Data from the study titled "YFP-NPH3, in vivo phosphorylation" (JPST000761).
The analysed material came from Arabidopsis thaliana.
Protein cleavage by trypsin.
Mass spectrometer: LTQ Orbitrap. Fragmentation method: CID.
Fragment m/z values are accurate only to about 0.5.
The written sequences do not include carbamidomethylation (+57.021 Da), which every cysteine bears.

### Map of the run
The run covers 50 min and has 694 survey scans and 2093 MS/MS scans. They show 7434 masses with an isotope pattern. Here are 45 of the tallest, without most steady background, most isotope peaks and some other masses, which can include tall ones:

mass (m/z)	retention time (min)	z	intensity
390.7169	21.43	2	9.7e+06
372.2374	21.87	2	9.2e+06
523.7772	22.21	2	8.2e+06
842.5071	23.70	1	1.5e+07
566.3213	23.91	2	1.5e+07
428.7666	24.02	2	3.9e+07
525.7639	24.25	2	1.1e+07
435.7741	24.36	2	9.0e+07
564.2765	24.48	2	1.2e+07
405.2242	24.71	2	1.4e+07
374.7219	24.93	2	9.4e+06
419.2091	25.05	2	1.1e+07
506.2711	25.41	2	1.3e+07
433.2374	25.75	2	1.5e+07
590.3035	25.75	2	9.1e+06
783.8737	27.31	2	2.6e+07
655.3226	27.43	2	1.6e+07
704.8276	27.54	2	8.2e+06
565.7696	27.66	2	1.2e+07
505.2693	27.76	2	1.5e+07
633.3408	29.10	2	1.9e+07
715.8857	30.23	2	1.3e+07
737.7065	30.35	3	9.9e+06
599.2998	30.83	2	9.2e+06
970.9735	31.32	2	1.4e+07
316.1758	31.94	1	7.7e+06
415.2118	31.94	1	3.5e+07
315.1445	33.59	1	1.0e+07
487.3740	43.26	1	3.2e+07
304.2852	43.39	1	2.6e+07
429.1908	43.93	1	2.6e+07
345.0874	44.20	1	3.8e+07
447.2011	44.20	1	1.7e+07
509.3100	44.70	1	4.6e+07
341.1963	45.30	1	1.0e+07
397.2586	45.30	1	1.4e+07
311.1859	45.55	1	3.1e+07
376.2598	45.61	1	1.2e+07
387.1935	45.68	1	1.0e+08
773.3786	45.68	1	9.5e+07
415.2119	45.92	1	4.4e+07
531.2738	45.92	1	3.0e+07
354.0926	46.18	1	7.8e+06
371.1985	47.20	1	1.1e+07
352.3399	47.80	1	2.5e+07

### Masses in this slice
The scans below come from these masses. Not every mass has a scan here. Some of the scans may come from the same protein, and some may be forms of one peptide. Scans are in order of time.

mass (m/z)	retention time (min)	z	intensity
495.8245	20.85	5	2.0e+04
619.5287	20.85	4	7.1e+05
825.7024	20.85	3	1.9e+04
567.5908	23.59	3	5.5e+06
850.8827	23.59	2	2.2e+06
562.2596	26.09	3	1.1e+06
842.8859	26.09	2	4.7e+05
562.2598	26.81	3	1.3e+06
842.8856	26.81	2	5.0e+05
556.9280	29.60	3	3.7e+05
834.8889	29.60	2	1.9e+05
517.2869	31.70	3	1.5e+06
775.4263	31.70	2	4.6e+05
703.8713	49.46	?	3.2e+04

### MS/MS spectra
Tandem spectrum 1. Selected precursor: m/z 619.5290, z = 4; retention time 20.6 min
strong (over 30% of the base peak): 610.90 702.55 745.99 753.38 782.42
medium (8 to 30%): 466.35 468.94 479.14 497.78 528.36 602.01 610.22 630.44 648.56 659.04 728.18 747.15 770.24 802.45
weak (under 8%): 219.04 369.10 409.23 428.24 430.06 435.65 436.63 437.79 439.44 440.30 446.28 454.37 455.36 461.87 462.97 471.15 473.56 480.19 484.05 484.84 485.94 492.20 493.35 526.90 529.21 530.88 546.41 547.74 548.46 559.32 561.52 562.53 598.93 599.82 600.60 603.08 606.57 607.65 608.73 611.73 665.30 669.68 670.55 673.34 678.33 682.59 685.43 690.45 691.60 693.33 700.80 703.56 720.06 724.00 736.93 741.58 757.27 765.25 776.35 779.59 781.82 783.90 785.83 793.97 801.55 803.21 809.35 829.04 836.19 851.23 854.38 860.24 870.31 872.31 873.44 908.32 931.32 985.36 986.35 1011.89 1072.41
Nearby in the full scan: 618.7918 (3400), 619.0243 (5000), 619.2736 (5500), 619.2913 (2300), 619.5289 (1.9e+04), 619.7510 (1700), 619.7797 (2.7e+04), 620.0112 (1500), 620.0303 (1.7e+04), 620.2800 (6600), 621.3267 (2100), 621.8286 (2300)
Peptide: MSGQESHDISSGGEQAGVDHPPPR
Confidence: 99%
Fragment matches: 782.42 [y23^3] | 753.38 [y22^3] | 745.99 [y15^2] | 702.55 [y14^2] | 659.04 [y13^2] | 630.44 [y12^2] | 648.56 [y19^3] | 602.01 [y11^2] | 497.78 [y15^3] | 468.94 [y14^3] | 728.18 [y21-H2O^3] | 466.35 [y4] | 802.45 [y16^2] | 1072.41 [b10] | 985.36 [b9] | 986.35 [b9 isotope] | 757.27 [b7] | 872.31 [b8]

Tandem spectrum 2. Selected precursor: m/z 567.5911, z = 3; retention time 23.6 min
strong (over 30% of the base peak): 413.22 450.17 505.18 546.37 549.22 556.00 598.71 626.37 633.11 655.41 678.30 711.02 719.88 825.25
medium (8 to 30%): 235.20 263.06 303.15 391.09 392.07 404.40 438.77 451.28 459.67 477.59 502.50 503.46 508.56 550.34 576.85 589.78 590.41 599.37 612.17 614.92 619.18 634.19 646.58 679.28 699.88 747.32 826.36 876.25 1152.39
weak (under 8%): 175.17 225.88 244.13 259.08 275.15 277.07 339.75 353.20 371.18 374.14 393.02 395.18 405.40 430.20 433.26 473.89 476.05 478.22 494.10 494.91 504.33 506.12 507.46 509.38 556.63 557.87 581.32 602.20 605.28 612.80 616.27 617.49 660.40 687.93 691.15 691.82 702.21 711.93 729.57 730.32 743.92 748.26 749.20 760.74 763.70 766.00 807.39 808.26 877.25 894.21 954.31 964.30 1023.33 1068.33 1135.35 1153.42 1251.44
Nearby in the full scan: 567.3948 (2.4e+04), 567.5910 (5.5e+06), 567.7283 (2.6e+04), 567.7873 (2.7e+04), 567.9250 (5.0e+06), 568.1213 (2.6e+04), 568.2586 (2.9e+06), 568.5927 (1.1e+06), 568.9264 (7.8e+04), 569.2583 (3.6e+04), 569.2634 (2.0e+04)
Peptide: YVELQNEM[Oxidation]EVM[Oxidation]QR
Confidence: 99%
Fragment matches: 450.17 [y3] | 633.11 [b5] | 719.88 [y11^2] | 678.30 [y5] | 549.22 [y4] | 825.25 [y6] | 655.41 [y10^2] | 626.37 [b10^2] | 598.71 [y9^2] | 413.22 [y6^2] | 505.18 [b4] | 263.06 [b2] | 477.59 [y7^2] | 303.15 [y2] | 699.88 [b11^2] | 876.25 [b7] | 1152.39 [b9] | 634.19 [b5 isotope] | 747.32 [b6] | 576.85 [b9^2] | 451.28 [y3 isotope] | 438.77 [b7^2] | 679.28 [y5 isotope] | 550.34 [y4 isotope] | 589.78 [y9-H2O^2] | 826.36 [y6 isotope] | 1153.42 [b9 isotope] | 748.26 [b6 isotope] | 175.17 [y1] | 877.25 [b7 isotope] | 1135.35 [b9-NH3] | 808.26 [y6-NH3] | 506.12 [b4 isotope] | 1251.44 [b10] | 1023.33 [b8] | 1068.33 [y8] | 605.28 [a5] | 616.27 [b5-NH3] | 954.31 [y7]

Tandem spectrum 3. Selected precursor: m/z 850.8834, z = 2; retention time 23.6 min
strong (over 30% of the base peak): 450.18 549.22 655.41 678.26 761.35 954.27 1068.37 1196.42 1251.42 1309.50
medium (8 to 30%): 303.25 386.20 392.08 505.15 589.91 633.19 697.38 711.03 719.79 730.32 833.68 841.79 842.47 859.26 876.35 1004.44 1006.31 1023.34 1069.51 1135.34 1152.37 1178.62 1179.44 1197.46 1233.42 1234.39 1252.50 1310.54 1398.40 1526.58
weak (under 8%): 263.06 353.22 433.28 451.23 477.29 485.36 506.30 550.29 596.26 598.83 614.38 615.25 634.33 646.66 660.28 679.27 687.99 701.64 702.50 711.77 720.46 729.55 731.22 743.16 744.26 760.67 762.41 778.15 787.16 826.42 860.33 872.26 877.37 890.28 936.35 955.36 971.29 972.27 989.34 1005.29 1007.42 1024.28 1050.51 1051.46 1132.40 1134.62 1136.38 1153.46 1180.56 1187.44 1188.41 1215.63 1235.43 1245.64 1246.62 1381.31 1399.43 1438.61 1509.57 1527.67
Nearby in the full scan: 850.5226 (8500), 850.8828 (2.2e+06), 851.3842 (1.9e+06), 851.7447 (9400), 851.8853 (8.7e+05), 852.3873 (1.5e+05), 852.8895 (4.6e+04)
Same neutral mass as scan 2, at another charge and at about the same time. The peaks in common include that scan's y2, y3, y4, y5, y7, y8, y10^2 and y11^2.
Peptide: YVELQNEM[Oxidation]EVM[Oxidation]QR
Confidence: 99%
Fragment matches: 1068.37 [y8] | 450.18 [y3] | 1251.42 [b10] | 1196.42 [y9] | 655.41 [y10^2] | 678.26 [y5] | 954.27 [y7] | 1309.50 [y10] | 549.22 [y4] | 719.79 [y11^2] | 1234.39 [b10-NH3] | 1252.50 [b10 isotope] | 1069.51 [y8 isotope] | 841.79 [parent-H2O^2] | 1398.40 [b11] | 633.19 [b5] | 1179.44 [y9-NH3] | 392.08 [b3] | 1152.37 [b9] | 1526.58 [b12] | 505.15 [b4] | 876.35 [b7] | 1197.46 [y9 isotope] | 303.25 [y2] | 1023.34 [b8] | 1310.54 [y10 isotope] | 730.32 [b6-NH3] | 859.26 [b7-NH3] | 1135.34 [b9-NH3] | 589.91 [y9-H2O^2] | 1233.42 [b10-H2O] | 1006.31 [b8-NH3] | 1399.43 [b11 isotope] | 955.36 [y7 isotope] | 1438.61 [y11] | 451.23 [y3 isotope] | 1235.43 [b10-NH3 isotope] | 1527.67 [b12 isotope] | 679.27 [y5 isotope] | 1180.56 [y9-NH3 isotope] | 263.06 [b2] | 936.35 [y7-H2O] | 731.22 [b6-NH3 isotope] | 1136.38 [b9-NH3 isotope] | 860.33 [b7-NH3 isotope] | 550.29 [y4 isotope] | 1153.46 [b9 isotope] | 615.25 [b5-H2O] | 660.28 [y5-H2O] | 1509.57 [b12-NH3] | 1024.28 [b8 isotope] | 877.37 [b7 isotope] | 1007.42 [b8-NH3 isotope] | 506.30 [b4 isotope] | 634.33 [b5 isotope]

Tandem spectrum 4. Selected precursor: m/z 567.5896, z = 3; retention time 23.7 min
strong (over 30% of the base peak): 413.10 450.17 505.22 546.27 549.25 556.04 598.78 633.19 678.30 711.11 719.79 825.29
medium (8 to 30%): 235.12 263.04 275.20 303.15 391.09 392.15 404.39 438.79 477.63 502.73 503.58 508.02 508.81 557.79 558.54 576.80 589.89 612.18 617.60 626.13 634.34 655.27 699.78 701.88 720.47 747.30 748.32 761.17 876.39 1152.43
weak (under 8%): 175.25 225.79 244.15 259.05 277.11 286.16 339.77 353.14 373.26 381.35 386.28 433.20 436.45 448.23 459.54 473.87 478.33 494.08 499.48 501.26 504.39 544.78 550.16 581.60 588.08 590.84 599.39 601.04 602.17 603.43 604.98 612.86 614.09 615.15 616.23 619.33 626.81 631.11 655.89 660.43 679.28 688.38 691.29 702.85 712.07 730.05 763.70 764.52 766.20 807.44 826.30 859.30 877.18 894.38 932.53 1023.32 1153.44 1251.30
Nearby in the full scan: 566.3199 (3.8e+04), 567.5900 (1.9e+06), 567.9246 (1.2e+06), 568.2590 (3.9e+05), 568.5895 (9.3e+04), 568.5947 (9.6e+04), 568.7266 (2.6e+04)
The same precursor as scan 2 and at about the same time. Recurring here: that scan's y4, y5, y6, y6^2, y7^2, y9^2, y10^2 and y11^2.
Peptide: YVELQNEM[Oxidation]EVM[Oxidation]QR
Confidence: 99%
Fragment matches: 450.17 [y3] | 633.19 [b5] | 549.25 [y4] | 719.79 [y11^2] | 678.30 [y5] | 825.29 [y6] | 598.78 [y9^2] | 413.10 [y6^2] | 505.22 [b4] | 655.27 [y10^2] | 1152.43 [b9] | 303.15 [y2] | 699.78 [b11^2] | 626.13 [b10^2] | 634.34 [b5 isotope] | 235.12 [a2] | 477.63 [y7^2] | 747.30 [b6] | 263.04 [b2] | 589.89 [y9-H2O^2] | 876.39 [b7] | 576.80 [b9^2] | 438.79 [b7^2] | 748.32 [b6 isotope] | 275.20 [y4^2] | 679.28 [y5 isotope] | 826.30 [y6 isotope] | 1023.32 [b8] | 550.16 [y4 isotope] | 859.30 [b7-NH3] | 616.23 [b5-NH3] | 1153.44 [b9 isotope]

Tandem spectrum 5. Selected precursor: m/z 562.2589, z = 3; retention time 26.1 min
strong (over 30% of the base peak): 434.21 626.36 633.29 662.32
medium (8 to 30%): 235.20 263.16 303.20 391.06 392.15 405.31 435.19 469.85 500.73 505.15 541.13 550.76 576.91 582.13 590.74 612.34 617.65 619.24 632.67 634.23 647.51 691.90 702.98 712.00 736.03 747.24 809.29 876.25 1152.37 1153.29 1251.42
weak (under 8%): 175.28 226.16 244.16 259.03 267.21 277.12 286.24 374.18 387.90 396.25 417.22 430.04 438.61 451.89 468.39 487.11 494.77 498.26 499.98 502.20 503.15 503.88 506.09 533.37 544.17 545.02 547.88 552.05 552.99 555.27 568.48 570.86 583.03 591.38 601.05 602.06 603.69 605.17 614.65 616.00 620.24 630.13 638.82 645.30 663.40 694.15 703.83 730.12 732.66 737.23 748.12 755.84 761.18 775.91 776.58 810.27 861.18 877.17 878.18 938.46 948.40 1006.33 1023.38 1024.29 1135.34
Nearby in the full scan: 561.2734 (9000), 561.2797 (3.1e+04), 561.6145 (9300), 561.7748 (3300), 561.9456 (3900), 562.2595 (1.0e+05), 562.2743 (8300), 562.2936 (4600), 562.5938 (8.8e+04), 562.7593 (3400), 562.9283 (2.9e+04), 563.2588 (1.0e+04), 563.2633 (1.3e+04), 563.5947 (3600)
Against scan 4, the neutral mass is about 15.99 Da lighter. Recurring here: scan 4's b4, b5, b7, b8, b9, b9^2, b10^2 and y2. Moved by the same mass, divided by the ion's charge: that scan's b11^2 to 691.90, y3 to 434.21, y4 to 533.37, y5 to 662.32, y6 to 809.29.
Peptide: YVELQNEM[Oxidation]EVMQR
Confidence: 99%
Fragment matches: 434.21 [y3] | 626.36 [b10^2] | 633.29 [b5] | 662.32 [y5] | 809.29 [y6] | 590.74 [y9^2] | 576.91 [b9^2] | 405.31 [y6^2] | 647.51 [y10^2] | 712.00 [y11^2] | 303.20 [y2] | 1152.37 [b9] | 505.15 [b4] | 702.98 [y11-H2O^2] | 469.85 [y7^2] | 691.90 [b11^2] | 634.23 [b5 isotope] | 1251.42 [b10] | 435.19 [y3 isotope] | 876.25 [b7] | 1153.29 [b9 isotope] | 235.20 [a2] | 263.16 [b2] | 755.84 [b12^2] | 663.40 [y5 isotope] | 810.27 [y6 isotope] | 1023.38 [b8] | 533.37 [y4] | 506.09 [b4 isotope] | 645.30 [y5-NH3] | 938.46 [y7] | 877.17 [b7 isotope] | 1024.29 [b8 isotope]

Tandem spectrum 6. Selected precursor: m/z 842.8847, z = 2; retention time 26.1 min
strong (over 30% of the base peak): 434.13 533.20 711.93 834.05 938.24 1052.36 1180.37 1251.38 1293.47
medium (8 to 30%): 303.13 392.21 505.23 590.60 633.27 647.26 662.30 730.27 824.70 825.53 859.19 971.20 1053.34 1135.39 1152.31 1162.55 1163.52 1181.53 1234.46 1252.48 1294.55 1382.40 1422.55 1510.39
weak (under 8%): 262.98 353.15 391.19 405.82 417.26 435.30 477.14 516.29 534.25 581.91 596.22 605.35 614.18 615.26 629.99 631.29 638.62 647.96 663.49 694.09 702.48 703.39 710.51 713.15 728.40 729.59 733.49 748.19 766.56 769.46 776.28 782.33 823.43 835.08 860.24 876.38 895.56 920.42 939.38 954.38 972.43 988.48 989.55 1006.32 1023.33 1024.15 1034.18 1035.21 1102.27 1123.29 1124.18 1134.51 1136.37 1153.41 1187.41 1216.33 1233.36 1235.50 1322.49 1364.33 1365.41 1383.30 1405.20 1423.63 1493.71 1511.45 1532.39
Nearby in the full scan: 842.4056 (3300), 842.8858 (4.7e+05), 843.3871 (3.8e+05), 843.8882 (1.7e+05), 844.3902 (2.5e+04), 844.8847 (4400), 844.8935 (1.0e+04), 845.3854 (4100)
Same neutral mass as scan 5, at another charge and at about the same time. Recurring here: scan 5's y2, y3, y4, y5, y7, y9^2, y10^2 and y11^2.
Peptide: YVELQNEM[Oxidation]EVMQR
Confidence: 99%
Fragment matches: 1052.36 [y8] | 434.13 [y3] | 1251.38 [b10] | 834.05 [parent-H2O^2] | 1293.47 [y10] | 1180.37 [y9] | 533.20 [y4] | 711.93 [y11^2] | 938.24 [y7] | 1234.46 [b10-NH3] | 662.30 [y5] | 1510.39 [b12] | 647.26 [y10^2] | 1382.40 [b11] | 1053.34 [y8 isotope] | 303.13 [y2] | 1252.48 [b10 isotope] | 633.27 [b5] | 1152.31 [b9] | 392.21 [b3] | 1162.55 [y9-H2O] | 1422.55 [y11] | 505.23 [b4] | 1181.53 [y9 isotope] | 1294.55 [y10 isotope] | 859.19 [b7-NH3] | 1135.39 [b9-NH3] | 730.27 [b6-NH3] | 590.60 [y9^2] | 1383.30 [b11 isotope] | 1365.41 [b11-NH3] | 876.38 [b7] | 1511.45 [b12 isotope] | 435.30 [y3 isotope] | 1023.33 [b8] | 1006.32 [b8-NH3] | 615.26 [b5-H2O] | 920.42 [y7-H2O] | 477.14 [a4] | 939.38 [y7 isotope] | 1134.51 [b9-H2O] | 1235.50 [b10-NH3 isotope] | 860.24 [b7-NH3 isotope] | 1423.63 [y11 isotope] | 1153.41 [b9 isotope] | 262.98 [b2] | 534.25 [y4 isotope] | 1136.37 [b9-NH3 isotope] | 605.35 [a5] | 1024.15 [b8 isotope] | 663.49 [y5 isotope]

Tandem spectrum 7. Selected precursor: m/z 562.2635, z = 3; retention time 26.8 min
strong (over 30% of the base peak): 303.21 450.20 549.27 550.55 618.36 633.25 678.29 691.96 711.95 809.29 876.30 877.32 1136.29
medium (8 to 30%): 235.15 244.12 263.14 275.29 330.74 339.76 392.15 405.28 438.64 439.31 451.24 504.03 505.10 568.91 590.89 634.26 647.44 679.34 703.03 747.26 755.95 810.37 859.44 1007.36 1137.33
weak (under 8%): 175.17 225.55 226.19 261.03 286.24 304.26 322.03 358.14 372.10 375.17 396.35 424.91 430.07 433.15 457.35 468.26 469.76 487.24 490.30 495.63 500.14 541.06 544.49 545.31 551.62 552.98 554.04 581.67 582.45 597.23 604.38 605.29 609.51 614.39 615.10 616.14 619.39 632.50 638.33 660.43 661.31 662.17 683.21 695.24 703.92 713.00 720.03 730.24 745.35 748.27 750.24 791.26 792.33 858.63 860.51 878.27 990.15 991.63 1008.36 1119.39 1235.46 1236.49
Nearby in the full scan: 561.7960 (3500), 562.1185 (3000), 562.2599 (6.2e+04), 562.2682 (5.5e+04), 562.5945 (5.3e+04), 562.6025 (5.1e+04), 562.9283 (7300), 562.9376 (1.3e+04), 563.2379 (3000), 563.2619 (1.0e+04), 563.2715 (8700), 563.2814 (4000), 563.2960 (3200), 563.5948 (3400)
The same precursor as scan 5. A modification may sit on another residue here, which would move the fragments between the two sites. Recurring here: that scan's b12^2, y2, y6, y6^2, y7^2, y9^2, y10^2 and y11^2.
Peptide: YVELQNEMEVM[Oxidation]QR
Confidence: 90%
Fragment matches: 678.29 [y5] | 549.27 [y4] | 876.30 [b7] | 450.20 [y3] | 809.29 [y6] | 711.95 [y11^2] | 633.25 [b5] | 691.96 [b11^2] | 618.36 [b10^2] | 1136.29 [b9] | 877.32 [b7 isotope] | 303.21 [y2] | 405.28 [y6^2] | 504.03 [b8^2] | 438.64 [b7^2] | 679.34 [y5 isotope] | 1007.36 [b8] | 1137.33 [b9 isotope] | 810.37 [y6 isotope] | 275.29 [y4^2] | 568.91 [b9^2] | 647.44 [y10^2] | 590.89 [y9^2] | 747.26 [b6] | 451.24 [y3 isotope] | 235.15 [a2] | 634.26 [b5 isotope] | 263.14 [b2] | 339.76 [y5^2] | 392.15 [b3] | 755.95 [b12^2] | 469.76 [y7^2] | 1008.36 [b8 isotope] | 1235.46 [b10] | 433.15 [y3-NH3] | 748.27 [b6 isotope] | 175.17 [y1] | 1236.49 [b10 isotope]

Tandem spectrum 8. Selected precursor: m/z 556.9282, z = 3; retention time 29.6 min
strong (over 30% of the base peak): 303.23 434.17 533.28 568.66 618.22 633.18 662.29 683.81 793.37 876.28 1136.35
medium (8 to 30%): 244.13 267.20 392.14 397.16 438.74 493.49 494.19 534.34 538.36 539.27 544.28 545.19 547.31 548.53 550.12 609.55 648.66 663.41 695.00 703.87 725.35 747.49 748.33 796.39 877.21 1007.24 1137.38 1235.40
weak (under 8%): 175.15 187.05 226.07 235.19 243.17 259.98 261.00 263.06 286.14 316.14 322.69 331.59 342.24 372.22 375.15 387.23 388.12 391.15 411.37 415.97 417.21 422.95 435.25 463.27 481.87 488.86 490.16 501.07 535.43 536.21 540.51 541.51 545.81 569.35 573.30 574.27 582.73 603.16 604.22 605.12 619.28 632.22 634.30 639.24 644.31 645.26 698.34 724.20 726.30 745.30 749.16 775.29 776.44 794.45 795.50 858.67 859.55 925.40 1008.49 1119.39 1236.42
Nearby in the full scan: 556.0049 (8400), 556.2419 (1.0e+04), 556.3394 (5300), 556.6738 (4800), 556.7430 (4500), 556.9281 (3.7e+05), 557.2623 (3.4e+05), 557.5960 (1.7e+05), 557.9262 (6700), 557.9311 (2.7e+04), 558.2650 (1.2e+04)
Relative to scan 6, the neutral mass is about 15.99 Da lighter. Shared peaks include scan 6's b2, b3, b5, b7, y2, y3, y4 and y5. Moved by the same mass, divided by the ion's charge: scan 6's b8 to 1007.24, b9 to 1136.35, b10 to 1235.40, y9^2 to 582.73, y10^2 to 639.24.
Peptide: YVELQNEMEVMQR
Confidence: 99%
Fragment matches: 434.17 [y3] | 618.22 [b10^2] | 662.29 [y5] | 876.28 [b7] | 1136.35 [b9] | 533.28 [y4] | 793.37 [y6] | 633.18 [b5] | 568.66 [b9^2] | 303.23 [y2] | 683.81 [b11^2] | 438.74 [b7^2] | 1235.40 [b10] | 747.49 [b6 or b12^2] | 267.20 [y4^2] | 1007.24 [b8] | 703.87 [y11^2] | 397.16 [y6^2] | 877.21 [b7 isotope] | 1137.38 [b9 isotope] | 695.00 [y11-H2O^2] | 392.14 [b3] | 663.41 [y5 isotope] | 534.34 [y4 isotope] | 644.31 [y5-H2O] | 263.06 [b2] | 639.24 [y10^2] | 582.73 [y9^2] | 175.15 [y1] | 286.14 [y2-NH3] | 1236.42 [b10 isotope] | 794.45 [y6 isotope] | 435.25 [y3 isotope] | 634.30 [b5 isotope] | 235.19 [a2]

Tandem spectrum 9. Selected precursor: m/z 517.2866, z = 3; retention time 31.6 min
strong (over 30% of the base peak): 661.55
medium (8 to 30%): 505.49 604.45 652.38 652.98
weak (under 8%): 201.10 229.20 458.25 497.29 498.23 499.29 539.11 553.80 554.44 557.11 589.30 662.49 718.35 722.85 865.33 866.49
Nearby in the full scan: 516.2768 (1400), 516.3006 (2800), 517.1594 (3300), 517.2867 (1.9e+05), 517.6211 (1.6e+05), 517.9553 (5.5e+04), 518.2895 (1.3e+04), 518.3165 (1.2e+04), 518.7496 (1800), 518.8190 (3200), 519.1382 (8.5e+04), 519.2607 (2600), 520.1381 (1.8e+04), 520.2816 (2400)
Peptide: DINTLKFELETVK
Confidence: 99%
Fragment matches: 661.55 [y11^2] | 652.38 [y11-H2O^2] | 652.98 [b11^2] | 604.45 [y10^2] | 201.10 [a2] | 589.30 [y5] | 553.80 [y9^2] | 865.33 [y7] | 497.29 [y8^2] | 718.35 [y6] | 866.49 [y7 isotope]

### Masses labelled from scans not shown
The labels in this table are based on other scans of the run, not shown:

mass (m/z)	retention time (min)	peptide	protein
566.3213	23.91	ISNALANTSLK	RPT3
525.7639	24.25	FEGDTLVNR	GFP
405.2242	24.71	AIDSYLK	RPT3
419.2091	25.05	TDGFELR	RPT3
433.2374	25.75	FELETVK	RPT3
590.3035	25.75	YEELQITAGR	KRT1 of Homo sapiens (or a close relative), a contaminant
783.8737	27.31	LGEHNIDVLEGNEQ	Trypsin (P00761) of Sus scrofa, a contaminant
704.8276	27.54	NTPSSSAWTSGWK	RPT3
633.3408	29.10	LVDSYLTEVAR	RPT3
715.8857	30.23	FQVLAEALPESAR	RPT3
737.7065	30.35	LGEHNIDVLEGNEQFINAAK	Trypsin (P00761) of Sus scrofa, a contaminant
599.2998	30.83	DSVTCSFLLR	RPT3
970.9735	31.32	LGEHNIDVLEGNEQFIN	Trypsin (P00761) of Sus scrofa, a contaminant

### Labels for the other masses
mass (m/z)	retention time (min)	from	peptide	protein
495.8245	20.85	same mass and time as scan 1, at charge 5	MSGQESHDISSGGEQAGVDHPPPR	RPT3
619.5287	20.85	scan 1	MSGQESHDISSGGEQAGVDHPPPR	RPT3
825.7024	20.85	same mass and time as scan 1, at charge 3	MSGQESHDISSGGEQAGVDHPPPR	RPT3
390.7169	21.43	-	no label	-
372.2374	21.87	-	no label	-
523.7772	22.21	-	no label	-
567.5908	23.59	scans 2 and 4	YVELQNEM[Oxidation]EVM[Oxidation]QR	RPT3
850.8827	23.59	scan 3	YVELQNEM[Oxidation]EVM[Oxidation]QR	RPT3
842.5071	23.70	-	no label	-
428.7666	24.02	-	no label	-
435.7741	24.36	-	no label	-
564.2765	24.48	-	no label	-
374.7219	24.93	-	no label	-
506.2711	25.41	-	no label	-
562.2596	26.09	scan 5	YVELQNEM[Oxidation]EVMQR	RPT3
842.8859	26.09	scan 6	YVELQNEM[Oxidation]EVMQR	RPT3
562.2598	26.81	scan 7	YVELQNEMEVM[Oxidation]QR	RPT3
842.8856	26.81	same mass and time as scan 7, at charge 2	YVELQNEMEVM[Oxidation]QR	RPT3
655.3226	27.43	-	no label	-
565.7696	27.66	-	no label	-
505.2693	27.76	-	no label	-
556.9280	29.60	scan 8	YVELQNEMEVMQR	RPT3
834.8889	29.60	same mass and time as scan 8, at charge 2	YVELQNEMEVMQR	RPT3
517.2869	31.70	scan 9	DINTLKFELETVK	RPT3
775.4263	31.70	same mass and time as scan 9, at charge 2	DINTLKFELETVK	RPT3
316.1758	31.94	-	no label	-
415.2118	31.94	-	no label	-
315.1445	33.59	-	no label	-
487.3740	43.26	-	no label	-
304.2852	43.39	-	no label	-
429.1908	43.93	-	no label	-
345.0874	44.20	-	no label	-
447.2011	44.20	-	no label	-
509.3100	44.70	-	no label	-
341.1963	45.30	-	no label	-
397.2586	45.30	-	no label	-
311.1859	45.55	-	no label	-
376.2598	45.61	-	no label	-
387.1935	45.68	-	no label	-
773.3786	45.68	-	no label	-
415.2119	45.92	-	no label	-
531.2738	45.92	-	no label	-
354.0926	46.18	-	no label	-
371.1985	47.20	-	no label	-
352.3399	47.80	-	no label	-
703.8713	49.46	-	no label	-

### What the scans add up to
- Scans 1, 2, 3, 4, 5, 6, 7, 8 and 9: 3 peptides of Root phototropism protein 3 (RPT3, Q9FMF5). These scans cover residues 656-668, 671-683 and 713-736 of its 746 residues.